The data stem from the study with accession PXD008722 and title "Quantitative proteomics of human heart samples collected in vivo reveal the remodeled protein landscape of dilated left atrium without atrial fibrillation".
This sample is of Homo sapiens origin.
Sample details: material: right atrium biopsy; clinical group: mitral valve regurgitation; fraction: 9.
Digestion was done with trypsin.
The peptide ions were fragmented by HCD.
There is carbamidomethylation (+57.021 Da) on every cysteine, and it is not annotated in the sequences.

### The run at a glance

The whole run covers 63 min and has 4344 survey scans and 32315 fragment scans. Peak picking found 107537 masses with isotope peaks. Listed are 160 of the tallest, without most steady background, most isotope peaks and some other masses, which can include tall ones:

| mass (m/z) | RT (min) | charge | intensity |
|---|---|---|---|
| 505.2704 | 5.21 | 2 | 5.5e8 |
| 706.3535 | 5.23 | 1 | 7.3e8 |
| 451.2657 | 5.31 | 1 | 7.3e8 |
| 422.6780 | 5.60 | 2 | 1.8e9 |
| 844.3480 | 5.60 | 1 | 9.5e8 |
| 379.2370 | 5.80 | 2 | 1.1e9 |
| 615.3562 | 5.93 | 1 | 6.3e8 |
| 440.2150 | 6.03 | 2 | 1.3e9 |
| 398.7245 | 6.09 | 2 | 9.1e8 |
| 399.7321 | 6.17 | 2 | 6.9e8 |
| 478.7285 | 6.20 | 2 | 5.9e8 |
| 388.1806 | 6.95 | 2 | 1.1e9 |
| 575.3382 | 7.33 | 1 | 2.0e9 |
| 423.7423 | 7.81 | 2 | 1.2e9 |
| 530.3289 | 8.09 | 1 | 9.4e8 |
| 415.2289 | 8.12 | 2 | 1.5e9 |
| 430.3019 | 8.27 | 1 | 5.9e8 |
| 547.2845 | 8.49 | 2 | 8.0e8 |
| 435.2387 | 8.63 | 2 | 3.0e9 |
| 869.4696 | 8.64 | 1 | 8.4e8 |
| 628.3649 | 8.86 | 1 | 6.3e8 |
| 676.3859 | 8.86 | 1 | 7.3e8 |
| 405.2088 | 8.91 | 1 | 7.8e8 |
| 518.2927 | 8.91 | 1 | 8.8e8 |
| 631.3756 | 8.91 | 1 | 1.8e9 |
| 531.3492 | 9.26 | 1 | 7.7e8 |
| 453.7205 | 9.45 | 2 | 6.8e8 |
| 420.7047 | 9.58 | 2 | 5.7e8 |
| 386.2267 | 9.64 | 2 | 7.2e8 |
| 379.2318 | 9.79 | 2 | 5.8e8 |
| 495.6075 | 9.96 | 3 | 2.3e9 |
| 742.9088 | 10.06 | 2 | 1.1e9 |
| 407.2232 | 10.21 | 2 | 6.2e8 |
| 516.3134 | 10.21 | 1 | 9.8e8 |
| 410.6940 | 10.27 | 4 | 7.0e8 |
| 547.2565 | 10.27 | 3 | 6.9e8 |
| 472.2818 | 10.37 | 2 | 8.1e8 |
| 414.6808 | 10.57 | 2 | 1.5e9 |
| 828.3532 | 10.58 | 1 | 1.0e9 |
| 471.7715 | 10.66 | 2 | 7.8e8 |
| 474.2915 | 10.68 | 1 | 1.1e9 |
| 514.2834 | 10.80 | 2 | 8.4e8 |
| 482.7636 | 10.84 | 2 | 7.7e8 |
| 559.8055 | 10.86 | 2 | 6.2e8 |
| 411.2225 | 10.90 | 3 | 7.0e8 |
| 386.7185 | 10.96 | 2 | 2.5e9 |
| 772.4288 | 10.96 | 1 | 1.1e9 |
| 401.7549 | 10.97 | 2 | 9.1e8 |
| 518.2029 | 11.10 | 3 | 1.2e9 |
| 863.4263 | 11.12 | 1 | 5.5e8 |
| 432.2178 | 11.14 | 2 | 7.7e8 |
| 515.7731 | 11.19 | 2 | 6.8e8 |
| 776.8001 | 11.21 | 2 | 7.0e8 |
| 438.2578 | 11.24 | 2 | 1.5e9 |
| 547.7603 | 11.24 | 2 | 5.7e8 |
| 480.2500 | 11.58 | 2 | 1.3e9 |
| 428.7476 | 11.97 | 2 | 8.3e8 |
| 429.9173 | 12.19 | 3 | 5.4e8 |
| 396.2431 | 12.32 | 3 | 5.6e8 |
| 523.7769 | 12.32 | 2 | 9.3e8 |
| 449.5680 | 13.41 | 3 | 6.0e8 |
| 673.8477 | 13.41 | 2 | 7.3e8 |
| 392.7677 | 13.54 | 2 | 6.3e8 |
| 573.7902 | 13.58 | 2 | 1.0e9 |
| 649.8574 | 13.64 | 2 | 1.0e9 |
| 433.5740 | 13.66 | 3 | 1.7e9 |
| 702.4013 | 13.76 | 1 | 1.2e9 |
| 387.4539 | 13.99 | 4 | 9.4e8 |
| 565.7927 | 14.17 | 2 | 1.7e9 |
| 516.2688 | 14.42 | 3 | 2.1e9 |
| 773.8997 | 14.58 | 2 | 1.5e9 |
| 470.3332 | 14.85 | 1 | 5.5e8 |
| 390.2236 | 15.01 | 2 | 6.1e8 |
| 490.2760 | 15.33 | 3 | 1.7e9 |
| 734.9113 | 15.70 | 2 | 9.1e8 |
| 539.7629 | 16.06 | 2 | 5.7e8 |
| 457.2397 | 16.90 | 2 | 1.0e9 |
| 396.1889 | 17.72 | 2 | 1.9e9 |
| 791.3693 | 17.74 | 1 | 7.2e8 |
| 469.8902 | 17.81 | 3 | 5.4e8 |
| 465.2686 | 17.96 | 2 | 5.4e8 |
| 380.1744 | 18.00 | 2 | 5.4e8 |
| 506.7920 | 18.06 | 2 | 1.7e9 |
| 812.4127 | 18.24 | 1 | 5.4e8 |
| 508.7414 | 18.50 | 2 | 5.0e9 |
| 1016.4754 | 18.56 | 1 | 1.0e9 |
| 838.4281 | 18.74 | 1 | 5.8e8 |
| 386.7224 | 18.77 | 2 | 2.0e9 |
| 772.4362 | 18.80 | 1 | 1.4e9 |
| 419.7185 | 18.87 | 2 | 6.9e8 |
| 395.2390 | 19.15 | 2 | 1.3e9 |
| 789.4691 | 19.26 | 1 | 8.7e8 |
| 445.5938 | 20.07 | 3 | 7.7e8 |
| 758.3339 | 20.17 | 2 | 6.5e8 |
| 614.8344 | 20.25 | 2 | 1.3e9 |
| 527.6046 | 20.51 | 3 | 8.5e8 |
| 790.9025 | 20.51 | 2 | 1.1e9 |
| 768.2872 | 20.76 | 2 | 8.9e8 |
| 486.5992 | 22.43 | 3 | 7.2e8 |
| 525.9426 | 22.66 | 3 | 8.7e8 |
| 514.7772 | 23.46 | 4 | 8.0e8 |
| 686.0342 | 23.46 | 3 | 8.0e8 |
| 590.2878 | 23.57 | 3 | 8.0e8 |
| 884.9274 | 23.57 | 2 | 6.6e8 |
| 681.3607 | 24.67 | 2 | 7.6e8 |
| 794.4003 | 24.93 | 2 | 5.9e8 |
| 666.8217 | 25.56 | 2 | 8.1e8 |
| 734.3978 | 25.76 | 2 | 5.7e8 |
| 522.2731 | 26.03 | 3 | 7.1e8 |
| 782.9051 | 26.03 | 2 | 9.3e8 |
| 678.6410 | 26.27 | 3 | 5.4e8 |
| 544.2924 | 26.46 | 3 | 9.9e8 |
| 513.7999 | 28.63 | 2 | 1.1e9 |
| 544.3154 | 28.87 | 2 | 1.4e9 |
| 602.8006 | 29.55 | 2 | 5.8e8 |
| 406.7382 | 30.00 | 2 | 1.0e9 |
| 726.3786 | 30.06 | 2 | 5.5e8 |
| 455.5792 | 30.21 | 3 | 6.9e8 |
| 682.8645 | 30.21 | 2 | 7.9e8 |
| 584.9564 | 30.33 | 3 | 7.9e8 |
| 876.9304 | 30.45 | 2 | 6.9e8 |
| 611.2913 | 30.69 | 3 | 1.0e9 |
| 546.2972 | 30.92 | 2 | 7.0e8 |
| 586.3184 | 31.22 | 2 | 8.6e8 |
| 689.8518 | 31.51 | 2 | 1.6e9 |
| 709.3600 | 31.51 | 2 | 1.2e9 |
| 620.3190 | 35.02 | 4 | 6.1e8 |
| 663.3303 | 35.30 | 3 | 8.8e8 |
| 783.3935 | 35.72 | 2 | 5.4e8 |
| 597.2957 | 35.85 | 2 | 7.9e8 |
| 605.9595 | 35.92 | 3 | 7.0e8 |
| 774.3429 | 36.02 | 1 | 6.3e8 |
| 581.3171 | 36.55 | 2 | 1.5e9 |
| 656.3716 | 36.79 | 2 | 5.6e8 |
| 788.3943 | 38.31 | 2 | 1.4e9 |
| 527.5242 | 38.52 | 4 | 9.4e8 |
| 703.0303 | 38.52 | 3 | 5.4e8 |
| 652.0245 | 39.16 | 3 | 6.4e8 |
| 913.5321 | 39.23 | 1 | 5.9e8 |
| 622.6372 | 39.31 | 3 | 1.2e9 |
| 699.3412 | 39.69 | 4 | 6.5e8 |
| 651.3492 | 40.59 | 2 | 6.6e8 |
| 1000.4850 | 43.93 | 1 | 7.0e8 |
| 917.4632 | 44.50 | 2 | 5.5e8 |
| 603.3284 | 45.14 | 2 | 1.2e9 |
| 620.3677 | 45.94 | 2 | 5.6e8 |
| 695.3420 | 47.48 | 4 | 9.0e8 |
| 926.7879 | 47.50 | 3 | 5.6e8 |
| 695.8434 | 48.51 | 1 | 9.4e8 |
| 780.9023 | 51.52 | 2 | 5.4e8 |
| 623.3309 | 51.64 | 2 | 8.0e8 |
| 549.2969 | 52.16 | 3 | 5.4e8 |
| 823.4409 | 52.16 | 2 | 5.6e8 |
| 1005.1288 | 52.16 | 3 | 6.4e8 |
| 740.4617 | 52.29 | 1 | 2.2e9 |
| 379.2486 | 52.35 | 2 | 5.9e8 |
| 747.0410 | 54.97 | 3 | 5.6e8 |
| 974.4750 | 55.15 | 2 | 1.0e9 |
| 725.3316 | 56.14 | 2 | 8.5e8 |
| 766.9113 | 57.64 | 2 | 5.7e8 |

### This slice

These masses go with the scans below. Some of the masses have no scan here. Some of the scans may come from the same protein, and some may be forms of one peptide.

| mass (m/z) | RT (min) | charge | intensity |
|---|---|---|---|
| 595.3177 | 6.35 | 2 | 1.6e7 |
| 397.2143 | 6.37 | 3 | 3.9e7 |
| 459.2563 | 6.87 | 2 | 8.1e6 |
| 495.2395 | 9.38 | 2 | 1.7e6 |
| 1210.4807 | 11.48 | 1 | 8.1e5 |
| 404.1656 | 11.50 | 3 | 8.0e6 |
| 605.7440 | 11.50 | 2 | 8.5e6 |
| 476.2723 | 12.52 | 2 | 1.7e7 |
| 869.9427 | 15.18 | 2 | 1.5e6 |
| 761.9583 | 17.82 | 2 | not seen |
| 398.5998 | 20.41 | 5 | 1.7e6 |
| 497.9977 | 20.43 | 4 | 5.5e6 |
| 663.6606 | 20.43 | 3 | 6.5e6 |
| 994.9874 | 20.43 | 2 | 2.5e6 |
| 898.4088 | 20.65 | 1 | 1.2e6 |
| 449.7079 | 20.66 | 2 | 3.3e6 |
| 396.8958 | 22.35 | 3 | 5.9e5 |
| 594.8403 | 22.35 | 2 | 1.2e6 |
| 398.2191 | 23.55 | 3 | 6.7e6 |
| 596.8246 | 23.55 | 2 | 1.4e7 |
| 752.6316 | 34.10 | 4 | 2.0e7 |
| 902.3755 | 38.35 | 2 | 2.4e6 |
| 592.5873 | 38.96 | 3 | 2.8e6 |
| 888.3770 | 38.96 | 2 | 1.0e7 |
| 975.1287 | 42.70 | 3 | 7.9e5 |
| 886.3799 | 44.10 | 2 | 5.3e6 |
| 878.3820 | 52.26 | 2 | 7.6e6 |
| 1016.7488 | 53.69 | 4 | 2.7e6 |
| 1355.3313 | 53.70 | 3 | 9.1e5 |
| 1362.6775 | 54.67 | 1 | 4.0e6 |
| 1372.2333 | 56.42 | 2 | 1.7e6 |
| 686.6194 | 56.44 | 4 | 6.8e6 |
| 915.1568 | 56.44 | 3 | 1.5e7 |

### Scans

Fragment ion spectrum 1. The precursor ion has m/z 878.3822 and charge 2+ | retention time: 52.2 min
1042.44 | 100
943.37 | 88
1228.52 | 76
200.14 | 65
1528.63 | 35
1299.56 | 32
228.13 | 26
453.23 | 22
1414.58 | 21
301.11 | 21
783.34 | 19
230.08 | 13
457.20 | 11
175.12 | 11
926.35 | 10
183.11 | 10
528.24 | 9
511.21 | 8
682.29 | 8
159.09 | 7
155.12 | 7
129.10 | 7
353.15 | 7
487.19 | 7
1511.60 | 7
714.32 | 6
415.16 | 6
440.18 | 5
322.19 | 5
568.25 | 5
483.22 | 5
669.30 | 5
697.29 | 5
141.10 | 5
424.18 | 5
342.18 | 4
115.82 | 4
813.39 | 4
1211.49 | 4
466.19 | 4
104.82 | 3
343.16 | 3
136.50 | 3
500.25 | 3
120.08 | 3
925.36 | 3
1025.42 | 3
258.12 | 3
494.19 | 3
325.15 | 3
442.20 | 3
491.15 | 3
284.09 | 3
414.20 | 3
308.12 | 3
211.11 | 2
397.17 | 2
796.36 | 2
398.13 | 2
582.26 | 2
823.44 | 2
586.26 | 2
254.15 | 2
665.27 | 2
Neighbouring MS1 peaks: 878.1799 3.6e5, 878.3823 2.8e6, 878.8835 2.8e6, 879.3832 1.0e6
Assignments: 120.08: F immonium | 159.09: W immonium | 175.12: y1 | 200.14: a2 | 211.11: b2-NH3 | 228.13: b2 | 230.08: internal-ND | 258.12: internal-AW | 301.11: internal-NDA | 322.19: y2 | 325.15: b3-NH3 | 342.18: b3 | 343.16: internal-IND | 414.20: internal-INDA | 440.18: b4-NH3 | 453.23: y3 | 457.20: b4 | 487.19: internal-NDAW | 491.15: internal-CTND | 500.25: a5 | 511.21: b5-NH3 | 528.24: b5 | 568.25: y4 | 665.27: y5-NH3 | 682.29: y5 | 697.29: b6-NH3 | 714.32: b6 | 783.34: y6 | 796.36: b7-NH3 | 813.39: b7 | 925.36: y7-H2O | 926.35: y7-NH3 | 943.37: y7 | 1025.42: y8-NH3 | 1042.44: y8 | 1211.49: y9-NH3 | 1228.52: y9 | 1299.56: y10 | 1414.58: y11 | 1511.60: y12-NH3 | 1528.63: y12
Likeliest peptide: NINDAWVCTNDMFR
Reliability: confident
From: Nuclear transport factor 2 (NUTF2, P61970)

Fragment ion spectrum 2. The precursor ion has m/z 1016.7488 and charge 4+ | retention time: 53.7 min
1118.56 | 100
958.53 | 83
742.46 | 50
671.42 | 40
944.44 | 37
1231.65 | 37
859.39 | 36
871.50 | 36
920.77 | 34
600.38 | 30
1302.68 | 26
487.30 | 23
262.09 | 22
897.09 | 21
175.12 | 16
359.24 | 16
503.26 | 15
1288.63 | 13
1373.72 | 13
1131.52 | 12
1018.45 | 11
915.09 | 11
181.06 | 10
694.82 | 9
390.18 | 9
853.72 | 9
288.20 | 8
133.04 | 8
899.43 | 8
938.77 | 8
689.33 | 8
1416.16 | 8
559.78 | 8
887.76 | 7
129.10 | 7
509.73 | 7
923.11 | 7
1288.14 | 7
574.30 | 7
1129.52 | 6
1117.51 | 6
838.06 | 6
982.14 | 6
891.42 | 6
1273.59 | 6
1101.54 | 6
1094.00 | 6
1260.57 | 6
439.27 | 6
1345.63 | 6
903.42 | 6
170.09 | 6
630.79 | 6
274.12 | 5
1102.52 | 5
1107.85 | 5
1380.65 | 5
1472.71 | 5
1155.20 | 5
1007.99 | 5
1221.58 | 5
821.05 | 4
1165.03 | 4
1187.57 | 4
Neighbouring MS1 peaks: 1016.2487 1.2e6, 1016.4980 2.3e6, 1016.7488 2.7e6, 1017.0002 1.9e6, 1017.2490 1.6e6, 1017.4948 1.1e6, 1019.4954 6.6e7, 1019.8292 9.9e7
Assignments: 133.04: C(cam) immonium | 175.12: y1 | 262.09: b2 | 274.12: internal-LC | 288.20: y2 | 359.24: y3 | 390.18: b3 | 439.27: b4-CH4SO | 487.30: y4 | 503.26: b4 | 509.73: b9^2 | 559.78: y10^2 | 574.30: b5 | 600.38: y5 | 630.79: b11^2 | 671.42: y6 | 689.33: b6 | 694.82: b12^2 | 742.46: y7 | 821.05: b23^3 | 859.39: b24^3 | 871.50: y8 | 897.09: b25^3 | 903.42: b8 | 920.77: b26^3 | 944.44: b27^3 | 958.53: y9 | 982.14: b28^3 | 1018.45: b9 | 1101.54: y10-NH3 | 1117.51: b20^2 | 1118.56: y10 | 1131.52: b10 | 1231.65: y11 | 1260.57: b11 | 1288.14: y25^2 | 1288.63: y25^2+i | 1302.68: y12 | 1373.72: y13 | 1380.65: b26^2 | 1416.16: b27^2 | 1472.71: b28^2
Likeliest peptide: NM(ox)KLADDVDLEQVANETHGHVGADLAALCSEAALQAIR selected as M+2
Reliability: confident
From: Transitional endoplasmic reticulum ATPase (VCP, P55072)

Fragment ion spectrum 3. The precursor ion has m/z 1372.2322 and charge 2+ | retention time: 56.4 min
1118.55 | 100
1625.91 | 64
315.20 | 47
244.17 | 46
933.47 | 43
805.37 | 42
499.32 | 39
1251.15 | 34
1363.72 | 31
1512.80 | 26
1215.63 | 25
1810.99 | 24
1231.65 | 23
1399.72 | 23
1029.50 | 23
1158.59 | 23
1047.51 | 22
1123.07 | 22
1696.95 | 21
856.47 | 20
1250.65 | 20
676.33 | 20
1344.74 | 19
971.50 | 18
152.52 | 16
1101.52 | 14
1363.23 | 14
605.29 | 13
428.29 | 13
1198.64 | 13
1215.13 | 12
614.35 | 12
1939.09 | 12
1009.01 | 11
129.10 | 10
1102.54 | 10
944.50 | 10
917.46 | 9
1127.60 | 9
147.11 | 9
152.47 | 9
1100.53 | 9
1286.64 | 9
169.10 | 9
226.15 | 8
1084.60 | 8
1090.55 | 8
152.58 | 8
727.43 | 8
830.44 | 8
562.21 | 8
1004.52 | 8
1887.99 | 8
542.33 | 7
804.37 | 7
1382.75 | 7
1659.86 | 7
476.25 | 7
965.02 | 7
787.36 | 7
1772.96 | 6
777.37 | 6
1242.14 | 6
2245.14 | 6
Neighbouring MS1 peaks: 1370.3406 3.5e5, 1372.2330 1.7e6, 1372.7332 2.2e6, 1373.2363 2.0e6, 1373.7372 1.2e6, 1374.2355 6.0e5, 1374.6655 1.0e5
Assignments: 129.10: y1-H2O | 147.11: y1 | 169.10: internal-AP | 226.15: y2-H2O | 244.17: y2 | 315.20: y3 | 428.29: y4 | 476.25: b4 | 499.32: y5 | 542.33: internal-PAIIF | 605.29: b5 | 614.35: y6 | 676.33: b6 | 727.43: y7 | 777.37: a7 | 787.36: b7-H2O | 805.37: b7 | 830.44: b15^2 | 856.47: y8 | 933.47: b8 | 944.50: b17^2 | 971.50: y9 | 1009.01: b18^2 | 1029.50: b9-H2O | 1047.51: b9 | 1090.55: a10 | 1100.53: b10-H2O | 1101.52: b10-NH3 | 1118.55: b10 | 1123.07: b20^2 | 1158.59: b21^2 | 1215.13: b22^2 | 1215.63: b22^2+i | 1231.65: y11 | 1242.14: b23-NH3^2 | 1250.65: b23^2 | 1251.15: b23^2+i | 1286.64: b12 | 1344.74: y12 | 1363.23: precursor-H2O^2 | 1363.72: precursor-NH3^2 | 1399.72: b13 | 1512.80: b14 | 1625.91: y15 | 1659.86: b15 | 1696.95: y16 | 1772.96: b16 | 1810.99: y17 | 1887.99: b17 | 1939.09: y18 | 2245.14: b20
Likeliest peptide: KAFEEAEKNAPAIIFIDELDAIAPK
Reliability: confident
From: Transitional endoplasmic reticulum ATPase (VCP, P55072)

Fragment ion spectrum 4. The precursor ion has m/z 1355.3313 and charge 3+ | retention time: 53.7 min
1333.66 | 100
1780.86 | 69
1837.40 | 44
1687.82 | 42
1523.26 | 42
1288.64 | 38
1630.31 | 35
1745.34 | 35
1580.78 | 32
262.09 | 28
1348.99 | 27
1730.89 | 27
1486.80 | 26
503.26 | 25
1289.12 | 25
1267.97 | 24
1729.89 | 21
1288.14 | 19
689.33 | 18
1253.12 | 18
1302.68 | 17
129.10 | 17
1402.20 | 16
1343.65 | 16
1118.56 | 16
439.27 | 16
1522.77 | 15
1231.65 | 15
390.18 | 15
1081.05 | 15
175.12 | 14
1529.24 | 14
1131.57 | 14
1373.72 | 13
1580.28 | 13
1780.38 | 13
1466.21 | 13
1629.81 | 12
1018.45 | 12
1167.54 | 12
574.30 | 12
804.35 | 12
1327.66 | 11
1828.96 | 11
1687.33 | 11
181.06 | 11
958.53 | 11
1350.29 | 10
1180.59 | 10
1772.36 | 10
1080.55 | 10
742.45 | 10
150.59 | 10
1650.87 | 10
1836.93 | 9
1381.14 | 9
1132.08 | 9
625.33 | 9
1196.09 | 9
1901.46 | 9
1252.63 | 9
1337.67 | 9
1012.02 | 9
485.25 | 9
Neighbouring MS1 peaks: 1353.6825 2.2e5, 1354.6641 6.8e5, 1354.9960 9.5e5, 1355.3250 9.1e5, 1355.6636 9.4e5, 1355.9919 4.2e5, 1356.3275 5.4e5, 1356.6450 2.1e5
Assignments: 175.12: y1 | 262.09: b2 | 390.18: b3 | 439.27: b4-CH4SO | 485.25: b4-H2O | 503.26: b4 | 574.30: b5 | 625.33: b6-CH4SO | 689.33: b6 | 742.45: y7 | 804.35: b7 | 958.53: y9 | 1012.02: y20^2 | 1018.45: b9 | 1080.55: y21^2 | 1081.05: y21^2+i | 1118.56: y10 | 1231.65: y11 | 1252.63: y24^2 | 1253.12: y24^2+i | 1288.14: y25^2 | 1288.64: y25^2+i | 1302.68: y12 | 1337.67: y26^2 | 1348.99: precursor-NH3^3 | 1373.72: y13 | 1466.21: y28^2 | 1486.80: y14 | 1522.77: y29^2 | 1523.26: y29^2+i | 1580.28: y30^2 | 1580.78: y30^2+i | 1629.81: y31^2 | 1630.31: y31^2+i | 1687.33: y32^2 | 1687.82: y32^2+i | 1729.89: y17 | 1730.89: y17+i | 1828.96: y18
Likeliest peptide: NM(ox)KLADDVDLEQVANETHGHVGADLAALCSEAALQAIR selected as M+2
Reliability: possible
Alternative assignments: NM(ox)KLADDVDLEQ(deam)VANETHGHVGADLAALCSEAALQAIR selected as M+1 (possible)
From: Transitional endoplasmic reticulum ATPase (VCP, P55072)

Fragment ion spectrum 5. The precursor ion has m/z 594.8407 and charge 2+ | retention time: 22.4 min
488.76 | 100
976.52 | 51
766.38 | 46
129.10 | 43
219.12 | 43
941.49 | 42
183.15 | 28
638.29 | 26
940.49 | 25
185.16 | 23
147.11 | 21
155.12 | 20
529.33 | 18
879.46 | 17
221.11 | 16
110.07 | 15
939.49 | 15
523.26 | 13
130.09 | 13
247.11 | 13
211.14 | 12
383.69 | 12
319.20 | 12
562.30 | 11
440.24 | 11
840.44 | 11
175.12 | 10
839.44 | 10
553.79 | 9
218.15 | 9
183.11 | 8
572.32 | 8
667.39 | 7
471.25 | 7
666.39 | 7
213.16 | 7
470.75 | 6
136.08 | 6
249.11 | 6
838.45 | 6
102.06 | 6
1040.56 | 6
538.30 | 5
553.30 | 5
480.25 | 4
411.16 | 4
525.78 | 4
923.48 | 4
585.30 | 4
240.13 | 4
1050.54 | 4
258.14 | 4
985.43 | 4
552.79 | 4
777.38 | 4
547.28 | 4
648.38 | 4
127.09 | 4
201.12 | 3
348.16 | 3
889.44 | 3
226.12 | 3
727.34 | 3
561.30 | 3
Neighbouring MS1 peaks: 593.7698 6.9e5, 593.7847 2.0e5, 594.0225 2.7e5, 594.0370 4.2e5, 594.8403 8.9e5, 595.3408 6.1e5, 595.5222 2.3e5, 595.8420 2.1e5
Assignments: 136.08: Y immonium | 175.12: y1 | 185.16: a2 | 213.16: b2 | 383.69: y6^2 | 440.24: y7^2 | 480.25: y8-NH3^2 | 488.76: y8^2 | 523.26: y4 | 538.30: y9^2 | 638.29: y5 | 766.38: y6 | 879.46: y7 | 976.52: y8
Likeliest peptide: LVPLKDANYR
Reliability: confident
From: Nebulin-related-anchoring protein (NRAP, Q86VF7)

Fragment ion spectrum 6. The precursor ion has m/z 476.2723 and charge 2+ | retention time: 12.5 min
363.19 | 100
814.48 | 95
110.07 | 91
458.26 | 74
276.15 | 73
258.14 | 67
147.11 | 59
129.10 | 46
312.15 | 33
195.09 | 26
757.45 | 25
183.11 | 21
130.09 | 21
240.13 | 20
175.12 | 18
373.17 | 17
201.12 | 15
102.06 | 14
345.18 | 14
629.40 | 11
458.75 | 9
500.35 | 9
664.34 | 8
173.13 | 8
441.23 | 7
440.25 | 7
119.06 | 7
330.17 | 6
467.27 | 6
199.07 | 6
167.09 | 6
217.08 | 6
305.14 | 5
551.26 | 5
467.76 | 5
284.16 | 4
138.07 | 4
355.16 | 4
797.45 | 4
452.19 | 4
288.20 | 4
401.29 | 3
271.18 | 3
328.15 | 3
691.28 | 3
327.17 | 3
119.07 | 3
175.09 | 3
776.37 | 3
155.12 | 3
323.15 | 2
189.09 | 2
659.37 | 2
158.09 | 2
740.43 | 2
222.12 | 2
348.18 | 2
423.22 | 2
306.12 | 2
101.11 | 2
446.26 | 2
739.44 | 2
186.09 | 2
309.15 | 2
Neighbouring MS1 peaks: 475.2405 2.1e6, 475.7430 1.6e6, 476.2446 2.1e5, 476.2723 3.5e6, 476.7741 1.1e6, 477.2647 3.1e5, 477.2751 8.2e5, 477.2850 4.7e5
Assignments: 110.07: H immonium | 158.09: y1-NH3 | 167.09: a2 | 175.12: y1 | 195.09: b2 | 271.18: y2-NH3 | 288.20: y2 | 401.29: y3 | 467.27: precursor-H2O^2 | 467.76: precursor-NH3^2 | 551.26: b5 | 664.34: b6 | 739.44: y6-H2O | 740.43: y6-NH3 | 757.45: y6 | 797.45: y7-NH3 | 814.48: y7
Likeliest peptide: HGLDQLIR
Reliability: likely

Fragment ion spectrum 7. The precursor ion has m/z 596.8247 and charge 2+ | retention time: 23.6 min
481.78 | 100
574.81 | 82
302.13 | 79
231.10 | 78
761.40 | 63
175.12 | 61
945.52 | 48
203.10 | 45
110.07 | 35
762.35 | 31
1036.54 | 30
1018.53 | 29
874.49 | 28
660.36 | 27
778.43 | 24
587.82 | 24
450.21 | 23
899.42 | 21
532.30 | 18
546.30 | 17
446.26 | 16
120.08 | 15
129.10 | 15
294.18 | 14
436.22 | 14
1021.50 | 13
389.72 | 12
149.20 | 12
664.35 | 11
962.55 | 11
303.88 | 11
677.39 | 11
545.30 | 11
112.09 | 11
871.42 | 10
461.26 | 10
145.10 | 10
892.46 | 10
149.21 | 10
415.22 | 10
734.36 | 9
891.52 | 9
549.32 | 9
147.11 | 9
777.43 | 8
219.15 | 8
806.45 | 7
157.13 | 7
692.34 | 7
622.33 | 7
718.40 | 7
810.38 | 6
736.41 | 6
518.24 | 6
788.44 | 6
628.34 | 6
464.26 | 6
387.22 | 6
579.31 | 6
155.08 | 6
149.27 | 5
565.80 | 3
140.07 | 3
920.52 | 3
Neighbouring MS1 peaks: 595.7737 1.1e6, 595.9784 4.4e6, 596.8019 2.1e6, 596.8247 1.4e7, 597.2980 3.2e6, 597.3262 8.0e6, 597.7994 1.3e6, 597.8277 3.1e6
Assignments: 112.09: R-NH3 immonium | 120.08: F immonium | 175.12: y1 | 203.10: a2 | 231.10: b2 | 302.13: b3 | 387.22: a4 | 389.72: y6^2 | 415.22: b4 | 446.26: y7^2 | 461.26: y3-NH3 | 481.78: y8^2 | 532.30: y4-NH3 | 546.30: y9^2 | 549.32: y4 | 587.82: precursor-H2O^2 | 660.36: y5-NH3 | 677.39: y5 | 761.40: y6-NH3 | 778.43: y6 | 874.49: y7-NH3 | 891.52: y7 | 945.52: y8-NH3 | 962.55: y8 | 1018.53: b9
Likeliest peptide: TEALTQAFRR
Reliability: confident
From: RuvB-like 2 (RUVBL2, Q9Y230)

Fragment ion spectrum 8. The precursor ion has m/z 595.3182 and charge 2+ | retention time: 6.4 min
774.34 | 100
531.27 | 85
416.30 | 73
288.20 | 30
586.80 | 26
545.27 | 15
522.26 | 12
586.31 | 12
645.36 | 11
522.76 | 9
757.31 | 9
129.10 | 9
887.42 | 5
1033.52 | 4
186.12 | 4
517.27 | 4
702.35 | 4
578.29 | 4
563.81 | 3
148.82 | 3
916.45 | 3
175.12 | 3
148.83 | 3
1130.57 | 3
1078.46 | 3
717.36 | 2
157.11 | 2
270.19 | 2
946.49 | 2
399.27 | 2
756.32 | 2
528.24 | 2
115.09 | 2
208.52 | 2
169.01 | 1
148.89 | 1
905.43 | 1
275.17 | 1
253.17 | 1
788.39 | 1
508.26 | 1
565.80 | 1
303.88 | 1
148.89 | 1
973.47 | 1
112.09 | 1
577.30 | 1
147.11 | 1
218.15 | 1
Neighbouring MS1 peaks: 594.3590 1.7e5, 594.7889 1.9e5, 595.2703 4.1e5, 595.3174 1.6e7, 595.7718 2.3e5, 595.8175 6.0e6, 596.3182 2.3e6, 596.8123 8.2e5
Assignments: 112.09: R-NH3 immonium | 129.10: y1-H2O | 147.11: y1 | 270.19: internal-IR | 399.27: y3-NH3 | 416.30: y3 | 508.26: y9-H2O^2 | 517.27: y9^2 | 522.26: b9^2 | 528.24: b5-NH3 | 545.27: b5 | 586.31: precursor-H2O^2 | 586.80: precursor-NH3^2 | 645.36: y5 | 756.32: b7-H2O | 757.31: b7-NH3 | 774.34: b7 | 887.42: b8 | 946.49: y8 | 1033.52: y9
Likeliest peptide: RSVSDNDIRK
Reliability: confident
From: Transitional endoplasmic reticulum ATPase (VCP, P55072)

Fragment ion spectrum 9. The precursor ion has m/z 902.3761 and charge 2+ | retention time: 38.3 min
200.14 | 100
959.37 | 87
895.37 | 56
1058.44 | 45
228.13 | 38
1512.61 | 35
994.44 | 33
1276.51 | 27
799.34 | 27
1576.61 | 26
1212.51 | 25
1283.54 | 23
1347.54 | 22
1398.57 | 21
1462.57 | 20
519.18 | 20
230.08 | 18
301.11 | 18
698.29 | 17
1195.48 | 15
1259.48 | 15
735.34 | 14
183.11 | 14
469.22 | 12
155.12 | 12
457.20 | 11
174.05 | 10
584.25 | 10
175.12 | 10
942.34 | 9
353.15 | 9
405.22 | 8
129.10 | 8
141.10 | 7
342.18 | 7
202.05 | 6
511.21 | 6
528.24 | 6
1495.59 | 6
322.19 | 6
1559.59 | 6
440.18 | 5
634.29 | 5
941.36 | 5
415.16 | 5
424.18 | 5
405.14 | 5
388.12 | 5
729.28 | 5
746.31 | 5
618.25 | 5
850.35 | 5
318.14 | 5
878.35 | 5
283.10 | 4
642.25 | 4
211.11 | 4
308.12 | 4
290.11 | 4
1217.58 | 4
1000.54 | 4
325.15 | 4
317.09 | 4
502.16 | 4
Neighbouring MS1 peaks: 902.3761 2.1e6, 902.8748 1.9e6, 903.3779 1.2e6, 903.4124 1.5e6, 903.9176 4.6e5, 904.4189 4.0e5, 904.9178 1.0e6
Against scan 1, the neutral mass is about 47.99 Da heavier. Recurring here: scan 1's b2, b3, b4, b5, y1 and y2. Moved by the same mass: scan 1's y9 to 1276.51, y10 to 1347.54, y11 to 1462.57, y12 to 1576.61.
Assignments: 175.12: y1 | 200.14: a2 | 211.11: b2-NH3 | 228.13: b2 | 230.08: internal-ND | 290.11: internal-AW(diox) | 301.11: internal-NDA | 318.14: internal-W(diox)V | 322.19: y2 | 325.15: b3-NH3 | 342.18: b3 | 405.14: internal-DAW(diox) | 405.22: y3-CH4SO | 440.18: b4-NH3 | 457.20: b4 | 469.22: y3 | 511.21: b5-NH3 | 519.18: internal-NDAW(diox) | 528.24: b5 | 584.25: y4 | 634.29: y5-CH4SO | 698.29: y5 | 729.28: b6-NH3 | 735.34: y6-CH4SO | 746.31: b6 | 799.34: y6 | 895.37: y7-CH4SO | 941.36: y7-H2O | 942.34: y7-NH3 | 959.37: y7 | 994.44: y8-CH4SO | 1058.44: y8 | 1212.51: y9-CH4SO | 1259.48: y9-NH3 | 1276.51: y9 | 1283.54: y10-CH4SO | 1347.54: y10 | 1398.57: y11-CH4SO | 1462.57: y11 | 1512.61: y12-CH4SO | 1559.59: y12-NH3 | 1576.61: y12
Likeliest peptide: NINDAW(diox)VCTNDM(ox)FR
Reliability: probable
From: Nuclear transport factor 2 (NUTF2, P61970)

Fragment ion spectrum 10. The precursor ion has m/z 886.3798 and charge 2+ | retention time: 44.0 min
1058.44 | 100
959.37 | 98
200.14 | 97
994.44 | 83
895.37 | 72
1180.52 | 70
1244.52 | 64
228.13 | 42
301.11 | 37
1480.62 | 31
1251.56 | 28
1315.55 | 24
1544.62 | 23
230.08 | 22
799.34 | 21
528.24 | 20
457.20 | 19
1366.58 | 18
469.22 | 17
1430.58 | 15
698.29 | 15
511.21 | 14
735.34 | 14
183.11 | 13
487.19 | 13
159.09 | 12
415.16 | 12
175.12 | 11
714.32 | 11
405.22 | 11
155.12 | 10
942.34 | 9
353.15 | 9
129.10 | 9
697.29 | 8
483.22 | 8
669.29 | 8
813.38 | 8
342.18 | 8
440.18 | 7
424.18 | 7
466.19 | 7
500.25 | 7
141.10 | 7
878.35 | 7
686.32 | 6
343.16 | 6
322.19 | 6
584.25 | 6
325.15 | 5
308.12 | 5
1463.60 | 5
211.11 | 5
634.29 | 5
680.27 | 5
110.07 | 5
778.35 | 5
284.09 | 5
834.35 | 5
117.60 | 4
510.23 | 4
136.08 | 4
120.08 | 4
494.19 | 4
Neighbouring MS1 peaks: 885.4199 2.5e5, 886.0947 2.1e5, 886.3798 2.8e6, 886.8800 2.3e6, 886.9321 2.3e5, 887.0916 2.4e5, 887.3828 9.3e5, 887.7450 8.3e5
Compared with scan 1, this peptide measures about 16.00 Da heavier. Recurring here: that scan's b2, b3, b4, b5, b6, b7, y1 and y2. Moved by the same mass: that scan's y3 to 469.22, y4 to 584.25, y5 to 698.29, y6 to 799.34, y7 to 959.37.
Assignments: 120.08: F immonium | 159.09: W immonium | 175.12: y1 | 200.14: a2 | 211.11: b2-NH3 | 228.13: b2 | 230.08: internal-ND | 301.11: internal-NDA | 322.19: y2 | 325.15: b3-NH3 | 342.18: b3 | 343.16: internal-IND | 405.22: y3-CH4SO | 440.18: b4-NH3 | 457.20: b4 | 469.22: y3 | 487.19: internal-NDAW | 500.25: a5 | 510.23: b5-H2O | 511.21: b5-NH3 | 528.24: b5 | 584.25: y4 | 634.29: y5-CH4SO | 686.32: a6 | 697.29: b6-NH3 | 698.29: y5 | 714.32: b6 | 735.34: y6-CH4SO | 799.34: y6 | 813.38: b7 | 895.37: y7-CH4SO | 942.34: y7-NH3 | 959.37: y7 | 994.44: y8-CH4SO | 1058.44: y8 | 1180.52: y9-CH4SO | 1244.52: y9 | 1251.56: y10-CH4SO | 1315.55: y10 | 1366.58: y11-CH4SO | 1430.58: y11 | 1480.62: y12-CH4SO | 1544.62: y12
Likeliest peptide: NINDAWVCTNDM(ox)FR
Reliability: confident
From: Nuclear transport factor 2 (NUTF2, P61970)

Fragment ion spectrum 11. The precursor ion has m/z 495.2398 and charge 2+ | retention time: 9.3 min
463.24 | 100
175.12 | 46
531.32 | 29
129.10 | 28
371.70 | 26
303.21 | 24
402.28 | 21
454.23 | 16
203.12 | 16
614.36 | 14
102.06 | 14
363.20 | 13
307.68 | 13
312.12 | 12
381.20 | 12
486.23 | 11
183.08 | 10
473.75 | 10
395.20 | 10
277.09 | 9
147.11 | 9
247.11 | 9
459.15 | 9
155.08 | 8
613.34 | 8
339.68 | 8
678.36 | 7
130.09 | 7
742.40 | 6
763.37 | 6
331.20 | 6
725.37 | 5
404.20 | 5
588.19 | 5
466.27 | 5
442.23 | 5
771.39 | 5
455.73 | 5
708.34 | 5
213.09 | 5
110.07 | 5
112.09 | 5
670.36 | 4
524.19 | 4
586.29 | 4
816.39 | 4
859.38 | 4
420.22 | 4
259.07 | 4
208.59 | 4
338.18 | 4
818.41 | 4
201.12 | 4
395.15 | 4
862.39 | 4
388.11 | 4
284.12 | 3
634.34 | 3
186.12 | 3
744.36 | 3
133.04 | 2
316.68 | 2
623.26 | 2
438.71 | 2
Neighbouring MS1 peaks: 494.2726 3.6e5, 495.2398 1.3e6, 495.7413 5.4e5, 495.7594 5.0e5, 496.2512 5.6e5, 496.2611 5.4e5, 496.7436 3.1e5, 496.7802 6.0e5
Assignments: 102.06: E immonium | 112.09: R-NH3 immonium | 155.08: a2 | 175.12: y1 | 183.08: b2 | 284.12: a3 | 303.21: y2 | 307.68: y5-CH4SO^2 | 312.12: b3 | 339.68: y5^2 | 395.15: b4-CH4SO | 395.20: y6-H2O^2 | 402.28: y3 | 404.20: y6^2 | 459.15: b4 | 463.24: precursor-CH4SO^2 | 524.19: b5-CH4SO | 531.32: y4 | 588.19: b5 | 614.36: y5-CH4SO | 623.26: b6-CH4SO | 678.36: y5
Likeliest peptide: (pyro)-QAEM(ox)EVKR
Reliability: confident
From: UBX domain-containing protein 4 (UBXN4, Q92575)

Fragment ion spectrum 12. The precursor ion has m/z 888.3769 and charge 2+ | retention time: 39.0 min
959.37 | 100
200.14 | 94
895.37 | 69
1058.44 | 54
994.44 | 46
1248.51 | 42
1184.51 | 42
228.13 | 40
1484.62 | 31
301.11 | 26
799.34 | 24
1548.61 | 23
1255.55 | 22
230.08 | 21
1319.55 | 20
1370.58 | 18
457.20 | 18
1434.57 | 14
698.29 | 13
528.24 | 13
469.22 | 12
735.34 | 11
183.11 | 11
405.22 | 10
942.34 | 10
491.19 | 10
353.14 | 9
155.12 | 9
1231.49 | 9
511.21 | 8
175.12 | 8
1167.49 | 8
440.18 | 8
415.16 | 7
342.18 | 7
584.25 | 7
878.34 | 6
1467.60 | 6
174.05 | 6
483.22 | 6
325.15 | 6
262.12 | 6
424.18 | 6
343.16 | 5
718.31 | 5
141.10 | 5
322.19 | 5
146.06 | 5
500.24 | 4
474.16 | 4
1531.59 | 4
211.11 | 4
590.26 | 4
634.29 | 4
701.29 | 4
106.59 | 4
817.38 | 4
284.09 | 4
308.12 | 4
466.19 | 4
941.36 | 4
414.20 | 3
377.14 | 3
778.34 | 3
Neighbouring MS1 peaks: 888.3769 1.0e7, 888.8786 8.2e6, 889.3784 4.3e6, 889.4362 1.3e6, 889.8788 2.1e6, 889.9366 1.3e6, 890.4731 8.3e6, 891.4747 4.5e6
Compared with scan 10, this peptide measures about 3.99 Da heavier. The peaks in common include that scan's y1, y2, y3, y4, y5, y6, y7 and y8. Shifted by that mass: scan 10's b6 to 718.31, b7 to 817.38, y9 to 1248.51, y10 to 1319.55, y11 to 1434.57.
Assignments: 175.12: y1 | 200.14: a2 | 211.11: b2-NH3 | 228.13: b2 | 230.08: internal-ND | 262.12: internal-AW(kyn) | 301.11: internal-NDA | 322.19: y2 | 325.15: b3-NH3 | 342.18: b3 | 343.16: internal-IND | 377.14: internal-DAW(kyn) | 405.22: y3-CH4SO | 414.20: internal-INDA | 440.18: b4-NH3 | 457.20: b4 | 469.22: y3 | 491.19: internal-NDAW(kyn) | 500.24: a5 | 511.21: b5-NH3 | 528.24: b5 | 584.25: y4 | 634.29: y5-CH4SO | 698.29: y5 | 701.29: b6-NH3 | 718.31: b6 | 735.34: y6-CH4SO | 799.34: y6 | 817.38: b7 | 895.37: y7-CH4SO | 941.36: y7-H2O | 942.34: y7-NH3 | 959.37: y7 | 994.44: y8-CH4SO | 1058.44: y8 | 1184.51: y9-CH4SO | 1231.49: y9-NH3 | 1248.51: y9 | 1255.55: y10-CH4SO | 1319.55: y10 | 1370.58: y11-CH4SO | 1434.57: y11 | 1484.62: y12-CH4SO | 1531.59: y12-NH3 | 1548.61: y12
Likeliest peptide: NINDAW(kyn)VCTNDM(ox)FR
Reliability: probable
From: Nuclear transport factor 2 (NUTF2, P61970)

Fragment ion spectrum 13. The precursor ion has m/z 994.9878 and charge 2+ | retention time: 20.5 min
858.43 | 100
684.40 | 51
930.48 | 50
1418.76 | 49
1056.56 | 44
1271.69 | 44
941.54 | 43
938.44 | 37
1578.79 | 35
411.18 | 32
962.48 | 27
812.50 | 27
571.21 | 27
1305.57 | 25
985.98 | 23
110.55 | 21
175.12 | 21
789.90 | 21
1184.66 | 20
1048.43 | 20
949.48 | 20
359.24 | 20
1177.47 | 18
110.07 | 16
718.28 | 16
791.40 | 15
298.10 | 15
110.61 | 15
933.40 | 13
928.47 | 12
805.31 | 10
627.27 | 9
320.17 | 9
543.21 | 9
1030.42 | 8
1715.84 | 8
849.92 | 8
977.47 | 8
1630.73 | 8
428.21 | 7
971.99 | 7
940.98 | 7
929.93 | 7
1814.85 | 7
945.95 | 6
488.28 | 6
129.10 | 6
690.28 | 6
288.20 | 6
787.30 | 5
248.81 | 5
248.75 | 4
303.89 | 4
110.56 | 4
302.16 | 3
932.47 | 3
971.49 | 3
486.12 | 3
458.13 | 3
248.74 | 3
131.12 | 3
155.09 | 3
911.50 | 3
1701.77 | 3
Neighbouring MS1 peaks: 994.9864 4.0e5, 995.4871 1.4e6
Assignments: 110.07: H immonium | 175.12: y1 | 288.20: y2 | 298.10: internal-CH | 359.24: y3 | 411.18: b3 | 458.13: internal-CHC | 488.28: y4 | 543.21: a4 | 571.21: b4 | 684.40: y6 | 690.28: a5 | 718.28: b5 | 787.30: b6-H2O | 789.90: y13^2 | 805.31: b6 | 812.50: y7 | 849.92: y14-NH3^2 | 858.43: y14^2 | 929.93: y15-NH3^2 | 933.40: b7 | 938.44: y15^2 | 941.54: y8 | 985.98: precursor-H2O^2 | 1030.42: b8-H2O | 1048.43: b8 | 1056.56: y9 | 1177.47: b9 | 1184.66: y10 | 1271.69: y11 | 1305.57: b10 | 1418.76: y12 | 1578.79: y13 | 1630.73: b13 | 1701.77: b14 | 1715.84: y14 | 1814.85: b15
Likeliest peptide: ICHCFSKDEKPVEAIR
Reliability: confident
From: DnaJ homolog subfamily C member 3 (DNAJC3, Q13217)

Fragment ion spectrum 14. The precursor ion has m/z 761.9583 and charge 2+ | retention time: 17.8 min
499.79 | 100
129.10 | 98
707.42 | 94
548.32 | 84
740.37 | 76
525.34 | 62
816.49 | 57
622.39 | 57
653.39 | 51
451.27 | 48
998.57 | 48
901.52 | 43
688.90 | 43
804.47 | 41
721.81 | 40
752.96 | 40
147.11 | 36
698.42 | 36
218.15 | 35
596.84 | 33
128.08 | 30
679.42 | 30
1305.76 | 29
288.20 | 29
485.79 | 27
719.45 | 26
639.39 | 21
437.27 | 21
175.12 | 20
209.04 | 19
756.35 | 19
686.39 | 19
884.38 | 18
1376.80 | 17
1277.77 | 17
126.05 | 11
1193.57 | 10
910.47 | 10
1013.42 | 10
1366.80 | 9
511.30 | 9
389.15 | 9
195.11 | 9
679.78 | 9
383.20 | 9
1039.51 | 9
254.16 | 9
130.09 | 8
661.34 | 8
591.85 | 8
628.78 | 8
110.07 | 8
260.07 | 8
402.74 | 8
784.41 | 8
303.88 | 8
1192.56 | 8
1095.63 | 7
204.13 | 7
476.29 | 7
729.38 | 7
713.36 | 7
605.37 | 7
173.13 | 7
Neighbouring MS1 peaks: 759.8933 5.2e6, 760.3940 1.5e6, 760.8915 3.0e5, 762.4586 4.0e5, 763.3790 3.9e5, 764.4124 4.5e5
Assignments: 129.10: y1-H2O | 130.09: y1-NH3 | 147.11: y1 | 195.11: internal-PP | 218.15: y2 | 254.16: b2 | 383.20: b3 | 402.74: b7^2 | 451.27: b8^2 | 476.29: internal-PPPIA | 499.79: b9^2 | 511.30: b4 | 525.34: y5 | 548.32: b10^2 | 596.84: b11^2 | 605.37: y6-NH3 | 622.39: y6 | 653.39: b12^2 | 679.42: a6 | 688.90: b13^2 | 707.42: b6 | 719.45: y7 | 752.96: precursor-H2O^2 | 804.47: b7 | 816.49: y8 | 901.52: b8 | 998.57: b9 | 1095.63: b10 | 1277.77: a12 | 1305.76: b12 | 1366.80: y13 | 1376.80: b13
Likeliest peptide: RPEKPVPPPPPIAK
Reliability: confident
From: CD2-associated protein (CD2AP, Q9Y5K6)

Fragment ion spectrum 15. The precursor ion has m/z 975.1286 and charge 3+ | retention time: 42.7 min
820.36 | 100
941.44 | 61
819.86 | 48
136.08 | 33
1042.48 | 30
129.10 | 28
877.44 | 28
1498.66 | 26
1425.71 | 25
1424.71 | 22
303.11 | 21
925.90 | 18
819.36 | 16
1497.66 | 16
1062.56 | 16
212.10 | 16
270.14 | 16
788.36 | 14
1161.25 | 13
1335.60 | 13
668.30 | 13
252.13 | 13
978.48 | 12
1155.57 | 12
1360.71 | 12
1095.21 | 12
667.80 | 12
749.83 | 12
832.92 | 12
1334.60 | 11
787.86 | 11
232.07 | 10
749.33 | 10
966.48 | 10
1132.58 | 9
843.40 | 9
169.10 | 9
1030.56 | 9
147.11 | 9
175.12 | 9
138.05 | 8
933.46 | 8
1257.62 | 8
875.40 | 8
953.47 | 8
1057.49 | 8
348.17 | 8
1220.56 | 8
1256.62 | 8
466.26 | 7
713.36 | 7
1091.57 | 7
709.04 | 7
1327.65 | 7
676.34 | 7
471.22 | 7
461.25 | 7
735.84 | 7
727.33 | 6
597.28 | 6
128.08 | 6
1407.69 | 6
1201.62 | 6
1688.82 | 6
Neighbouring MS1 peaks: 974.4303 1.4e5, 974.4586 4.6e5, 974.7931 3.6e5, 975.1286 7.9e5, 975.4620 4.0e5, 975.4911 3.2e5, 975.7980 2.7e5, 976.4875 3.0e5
Assignments: 129.10: y1-H2O | 136.08: Y immonium | 147.11: y1 | 252.13: internal-PAT-H2O | 270.14: internal-PAT | 471.22: y8^2 | 597.28: b5-H2O | 667.80: b11^2 | 668.30: b11^2+i | 749.33: b12^2 | 749.83: b12^2+i | 843.40: b7 | 875.40: b15-NH3^2 | 877.44: y8-CH4SO | 941.44: y8 | 978.48: y9-CH4SO | 1042.48: y9 | 1057.49: b9 | 1091.57: y10-CH4SO | 1155.57: y10 | 1220.56: b10 | 1256.62: y11 | 1257.62: y11+i | 1327.65: y12 | 1334.60: b11 | 1335.60: b11+i | 1360.71: y13-CH4SO | 1407.69: y13-NH3 | 1424.71: y13 | 1425.71: y13+i | 1497.66: b12 | 1498.66: b12+i
Likeliest peptide: ADYKHDIVDYNYPATLTPSYQTAM(ox)K selected as M+2
Reliability: probable
From: Nebulin-related-anchoring protein (NRAP, Q86VF7)

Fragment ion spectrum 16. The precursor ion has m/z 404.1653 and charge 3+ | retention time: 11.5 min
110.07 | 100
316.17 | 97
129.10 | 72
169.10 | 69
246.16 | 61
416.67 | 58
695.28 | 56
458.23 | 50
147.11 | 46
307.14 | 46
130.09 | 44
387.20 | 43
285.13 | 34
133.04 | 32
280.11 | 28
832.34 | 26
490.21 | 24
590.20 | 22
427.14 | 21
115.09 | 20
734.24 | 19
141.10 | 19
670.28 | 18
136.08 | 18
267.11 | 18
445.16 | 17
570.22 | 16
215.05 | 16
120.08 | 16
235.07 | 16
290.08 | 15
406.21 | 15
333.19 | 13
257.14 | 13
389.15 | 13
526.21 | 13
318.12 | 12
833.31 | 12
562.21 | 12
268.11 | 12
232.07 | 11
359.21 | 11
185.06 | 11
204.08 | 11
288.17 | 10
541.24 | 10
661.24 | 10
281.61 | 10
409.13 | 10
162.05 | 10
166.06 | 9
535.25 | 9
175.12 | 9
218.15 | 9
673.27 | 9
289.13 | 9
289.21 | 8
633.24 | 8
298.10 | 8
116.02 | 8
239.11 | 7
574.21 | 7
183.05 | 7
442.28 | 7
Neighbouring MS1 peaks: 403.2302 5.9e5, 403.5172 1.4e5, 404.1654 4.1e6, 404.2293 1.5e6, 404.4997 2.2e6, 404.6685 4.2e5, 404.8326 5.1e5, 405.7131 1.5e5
Assignments: 110.07: H immonium | 120.08: F immonium | 129.10: y1-H2O | 130.09: y1-NH3 | 133.04: C(cam) immonium | 147.11: y1 | 204.08: a2 | 232.07: b2 | 289.13: y2-H2O | 307.14: y2 | 389.15: internal-CEV | 406.21: y3 | 409.13: internal-HCE-H2O | 416.67: y6^2 | 427.14: internal-HCE | 445.16: internal-CFH | 490.21: y7^2 | 526.21: internal-HCEV | 535.25: y4 | 570.22: y8^2 | 574.21: internal-FHCE | 695.28: y5 | 832.34: y6
Likeliest peptide: ACFHCEVCK
Reliability: confident
From: Nebulin-related-anchoring protein (NRAP, Q86VF7)

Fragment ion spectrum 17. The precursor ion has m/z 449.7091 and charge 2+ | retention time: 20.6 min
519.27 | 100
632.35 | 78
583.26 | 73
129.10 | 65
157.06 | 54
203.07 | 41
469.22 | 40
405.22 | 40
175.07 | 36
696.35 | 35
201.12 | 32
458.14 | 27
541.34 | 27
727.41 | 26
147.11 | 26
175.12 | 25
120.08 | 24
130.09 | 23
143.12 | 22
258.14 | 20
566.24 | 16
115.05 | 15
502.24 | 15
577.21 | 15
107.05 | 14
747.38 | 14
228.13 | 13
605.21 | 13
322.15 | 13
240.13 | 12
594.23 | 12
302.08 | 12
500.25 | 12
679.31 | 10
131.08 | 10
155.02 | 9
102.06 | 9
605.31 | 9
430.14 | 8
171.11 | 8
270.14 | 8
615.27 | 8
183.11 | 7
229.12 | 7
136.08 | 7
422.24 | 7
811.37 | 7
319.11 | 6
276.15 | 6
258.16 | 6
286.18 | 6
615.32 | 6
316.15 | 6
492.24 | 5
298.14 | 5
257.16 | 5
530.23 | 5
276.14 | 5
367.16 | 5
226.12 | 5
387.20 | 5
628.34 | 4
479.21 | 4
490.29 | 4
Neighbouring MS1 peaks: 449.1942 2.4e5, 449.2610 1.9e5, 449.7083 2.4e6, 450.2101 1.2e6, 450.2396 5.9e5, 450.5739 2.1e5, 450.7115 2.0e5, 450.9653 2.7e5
Assignments: 120.08: F immonium | 175.07: a2 | 175.12: y1 | 203.07: b2 | 258.16: y2-CH4SO | 298.14: b3-H2O | 316.15: b3 | 322.15: y2 | 405.22: y3-CH4SO | 469.22: y3 | 519.27: y4-CH4SO | 566.24: y4-NH3 | 583.26: y4 | 632.35: y5-CH4SO | 696.35: y5 | 747.38: y6-CH4SO | 811.37: y6
Likeliest peptide: SDLNFM(ox)R
Reliability: confident
From: Nebulin-related-anchoring protein (NRAP, Q86VF7)

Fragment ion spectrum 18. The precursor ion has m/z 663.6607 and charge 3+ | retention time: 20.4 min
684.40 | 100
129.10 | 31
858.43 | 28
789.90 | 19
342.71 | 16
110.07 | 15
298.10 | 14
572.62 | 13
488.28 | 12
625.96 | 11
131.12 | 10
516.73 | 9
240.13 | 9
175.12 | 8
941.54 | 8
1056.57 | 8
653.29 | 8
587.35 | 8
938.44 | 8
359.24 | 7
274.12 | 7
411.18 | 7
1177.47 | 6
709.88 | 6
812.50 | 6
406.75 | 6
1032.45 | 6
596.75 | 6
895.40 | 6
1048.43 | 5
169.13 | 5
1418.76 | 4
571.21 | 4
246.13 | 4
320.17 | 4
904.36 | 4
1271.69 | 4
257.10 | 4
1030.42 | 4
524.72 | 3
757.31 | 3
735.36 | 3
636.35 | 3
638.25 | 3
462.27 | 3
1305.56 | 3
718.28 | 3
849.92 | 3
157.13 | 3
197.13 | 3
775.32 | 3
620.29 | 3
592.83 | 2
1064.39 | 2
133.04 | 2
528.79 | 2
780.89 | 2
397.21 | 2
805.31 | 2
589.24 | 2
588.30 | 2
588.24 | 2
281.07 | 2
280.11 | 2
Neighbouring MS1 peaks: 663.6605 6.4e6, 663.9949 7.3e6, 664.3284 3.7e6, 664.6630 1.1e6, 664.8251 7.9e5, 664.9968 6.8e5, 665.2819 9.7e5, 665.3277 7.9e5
The same neutral mass as scan 13, in a different charge state and at about the same time. Recurring here: that scan's y7, y8, y9, y11, y12, y13^2, y14^2 and y15^2.
Assignments: 110.07: H immonium | 133.04: C(cam) immonium | 169.13: internal-PV-CO | 175.12: y1 | 197.13: internal-PV | 246.13: a2 | 274.12: b2 | 298.10: internal-CH | 342.71: y6^2 | 359.24: y3 | 397.21: internal-PVEA | 406.75: y7^2 | 411.18: b3 | 462.27: y8-H2O^2 | 488.28: y4 | 524.72: b8^2 | 528.79: y9^2 | 571.21: b4 | 572.62: y14^3 | 587.35: y5 | 589.24: b9^2 | 592.83: y10^2 | 625.96: y15^3 | 636.35: y11^2 | 653.29: b10^2 | 684.40: y6 | 709.88: y12^2 | 718.28: b5 | 780.89: y13-H2O^2 | 789.90: y13^2 | 805.31: b6 | 812.50: y7 | 849.92: y14-NH3^2 | 858.43: y14^2 | 938.44: y15^2 | 941.54: y8 | 1030.42: b8-H2O | 1048.43: b8 | 1056.57: y9 | 1177.47: b9 | 1271.69: y11 | 1305.56: b10 | 1418.76: y12
Likeliest peptide: ICHCFSKDEKPVEAIR
Reliability: confident
From: DnaJ homolog subfamily C member 3 (DNAJC3, Q13217)

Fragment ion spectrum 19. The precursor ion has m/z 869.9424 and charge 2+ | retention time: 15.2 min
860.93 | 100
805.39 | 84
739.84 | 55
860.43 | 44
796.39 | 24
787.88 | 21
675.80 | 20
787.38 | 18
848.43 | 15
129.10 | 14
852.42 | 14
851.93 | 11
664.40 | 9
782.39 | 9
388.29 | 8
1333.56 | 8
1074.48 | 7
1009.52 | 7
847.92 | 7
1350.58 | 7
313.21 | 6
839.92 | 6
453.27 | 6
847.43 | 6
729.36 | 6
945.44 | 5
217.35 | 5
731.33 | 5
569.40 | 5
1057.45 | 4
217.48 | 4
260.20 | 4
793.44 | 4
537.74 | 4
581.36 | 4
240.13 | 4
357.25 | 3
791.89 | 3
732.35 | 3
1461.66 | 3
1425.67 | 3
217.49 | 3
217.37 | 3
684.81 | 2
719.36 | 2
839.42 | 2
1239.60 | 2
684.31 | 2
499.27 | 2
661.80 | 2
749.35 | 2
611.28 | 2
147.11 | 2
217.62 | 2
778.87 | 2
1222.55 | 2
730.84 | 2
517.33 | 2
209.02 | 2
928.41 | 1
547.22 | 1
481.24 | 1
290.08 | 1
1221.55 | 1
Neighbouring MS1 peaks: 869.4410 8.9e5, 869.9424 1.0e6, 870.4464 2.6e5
Assignments: none
Likeliest peptide: no reliable match

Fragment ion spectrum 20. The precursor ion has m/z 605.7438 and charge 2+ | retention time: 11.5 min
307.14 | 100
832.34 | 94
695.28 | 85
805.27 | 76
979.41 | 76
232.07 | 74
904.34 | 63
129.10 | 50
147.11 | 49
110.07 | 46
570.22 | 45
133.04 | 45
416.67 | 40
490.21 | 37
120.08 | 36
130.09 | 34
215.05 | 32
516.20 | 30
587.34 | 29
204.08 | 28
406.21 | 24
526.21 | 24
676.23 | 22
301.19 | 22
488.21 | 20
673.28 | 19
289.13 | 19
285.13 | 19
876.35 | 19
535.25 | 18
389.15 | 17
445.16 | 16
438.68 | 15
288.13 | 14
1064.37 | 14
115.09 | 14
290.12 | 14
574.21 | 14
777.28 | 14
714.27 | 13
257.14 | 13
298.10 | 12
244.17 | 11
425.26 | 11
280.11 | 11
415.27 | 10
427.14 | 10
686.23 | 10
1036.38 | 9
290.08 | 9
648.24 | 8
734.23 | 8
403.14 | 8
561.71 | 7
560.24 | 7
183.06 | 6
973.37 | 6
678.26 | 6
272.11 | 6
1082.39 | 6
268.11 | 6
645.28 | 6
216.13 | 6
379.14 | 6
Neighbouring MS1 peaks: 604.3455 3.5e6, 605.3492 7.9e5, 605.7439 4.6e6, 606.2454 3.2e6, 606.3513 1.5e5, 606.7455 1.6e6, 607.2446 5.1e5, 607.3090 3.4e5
The same neutral mass as scan 16, at another charge and at about the same time. Recurring here: that scan's y2, y3, y4, y5, y6, y6^2, y7^2 and y8^2.
Assignments: 110.07: H immonium | 120.08: F immonium | 129.10: y1-H2O | 130.09: y1-NH3 | 133.04: C(cam) immonium | 147.11: y1 | 204.08: a2 | 232.07: b2 | 257.14: internal-FH-CO | 285.13: internal-FH | 289.13: y2-H2O | 290.08: internal-CE | 290.12: y2-NH3 | 298.10: internal-HC | 307.14: y2 | 379.14: b3 | 389.15: internal-CEV | 403.14: b6^2 | 406.21: y3 | 416.67: y6^2 | 427.14: internal-HCE | 445.16: internal-CFH | 488.21: a4 | 490.21: y7^2 | 516.20: b4 | 526.21: internal-HCEV | 535.25: y4 | 561.71: y8-NH3^2 | 570.22: y8^2 | 574.21: internal-FHCE | 648.24: a5 | 676.23: b5 | 678.26: y5-NH3 | 695.28: y5 | 777.28: a6 | 805.27: b6 | 832.34: y6 | 876.35: a7 | 904.34: b7 | 979.41: y7 | 1036.38: a8 | 1064.37: b8
Likeliest peptide: ACFHCEVCK
Reliability: confident
From: Nebulin-related-anchoring protein (NRAP, Q86VF7)

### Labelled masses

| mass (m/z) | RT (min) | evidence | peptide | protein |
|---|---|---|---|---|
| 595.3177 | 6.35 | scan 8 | RSVSDNDIRK | VCP |
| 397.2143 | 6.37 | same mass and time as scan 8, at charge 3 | RSVSDNDIRK | VCP |
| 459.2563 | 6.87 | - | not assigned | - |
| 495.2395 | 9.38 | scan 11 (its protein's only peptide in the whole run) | (pyro)-QAEM(ox)EVKR | UBXN4 (rests on one peptide) |
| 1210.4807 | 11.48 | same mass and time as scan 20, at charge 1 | ACFHCEVCK | NRAP |
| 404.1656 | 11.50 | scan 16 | ACFHCEVCK | NRAP |
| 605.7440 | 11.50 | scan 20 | ACFHCEVCK | NRAP |
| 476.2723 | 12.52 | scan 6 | HGLDQLIR (uncertain) | - |
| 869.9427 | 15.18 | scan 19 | not assigned | - |
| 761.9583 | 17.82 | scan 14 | RPEKPVPPPPPIAK | CD2AP |
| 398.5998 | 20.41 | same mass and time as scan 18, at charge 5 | ICHCFSKDEKPVEAIR | DNAJC3 |
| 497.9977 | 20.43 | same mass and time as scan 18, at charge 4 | ICHCFSKDEKPVEAIR | DNAJC3 |
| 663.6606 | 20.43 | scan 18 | ICHCFSKDEKPVEAIR | DNAJC3 |
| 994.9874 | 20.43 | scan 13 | ICHCFSKDEKPVEAIR | DNAJC3 |
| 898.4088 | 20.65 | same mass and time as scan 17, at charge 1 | SDLNFM(ox)R | NRAP |
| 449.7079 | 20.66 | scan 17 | SDLNFM(ox)R | NRAP |
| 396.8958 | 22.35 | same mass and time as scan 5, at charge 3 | LVPLKDANYR | NRAP |
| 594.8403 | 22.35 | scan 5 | LVPLKDANYR | NRAP |
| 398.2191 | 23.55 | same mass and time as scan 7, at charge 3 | TEALTQAFRR | RUVBL2 |
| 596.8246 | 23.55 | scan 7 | TEALTQAFRR | RUVBL2 |
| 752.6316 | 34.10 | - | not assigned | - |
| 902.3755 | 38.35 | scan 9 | NINDAW(diox)VCTNDM(ox)FR | NUTF2 |
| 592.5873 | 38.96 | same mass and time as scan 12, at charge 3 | NINDAW(kyn)VCTNDM(ox)FR | NUTF2 |
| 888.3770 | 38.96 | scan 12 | NINDAW(kyn)VCTNDM(ox)FR | NUTF2 |
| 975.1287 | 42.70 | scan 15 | ADYKHDIVDYNYPATLTPSYQTAM(ox)K selected as M+2 | NRAP |
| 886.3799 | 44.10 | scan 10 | NINDAWVCTNDM(ox)FR | NUTF2 |
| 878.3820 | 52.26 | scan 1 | NINDAWVCTNDMFR | NUTF2 |
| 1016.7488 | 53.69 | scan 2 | NM(ox)KLADDVDLEQVANETHGHVGADLAALCSEAALQAIR selected as M+2 | VCP |
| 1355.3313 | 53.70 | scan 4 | NM(ox)KLADDVDLEQVANETHGHVGADLAALCSEAALQAIR selected as M+2 (uncertain) | VCP |
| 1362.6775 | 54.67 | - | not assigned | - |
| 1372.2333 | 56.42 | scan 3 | KAFEEAEKNAPAIIFIDELDAIAPK | VCP |
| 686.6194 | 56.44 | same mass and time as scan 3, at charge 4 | KAFEEAEKNAPAIIFIDELDAIAPK | VCP |
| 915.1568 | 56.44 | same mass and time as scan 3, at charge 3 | KAFEEAEKNAPAIIFIDELDAIAPK | VCP |

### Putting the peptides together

- Scans 2, 3, 4 and 8: 3 peptides of Transitional endoplasmic reticulum ATPase (VCP, P55072). These scans cover residues 288-312, 387-424 and 745-754 of its 806 residues.
- Scans 5, 15, 16, 17 and 20: 4 peptides of Nebulin-related-anchoring protein (NRAP, Q86VF7). These scans cover residues 29-37, 446-480 and 1171-1177 of its 1730 residues.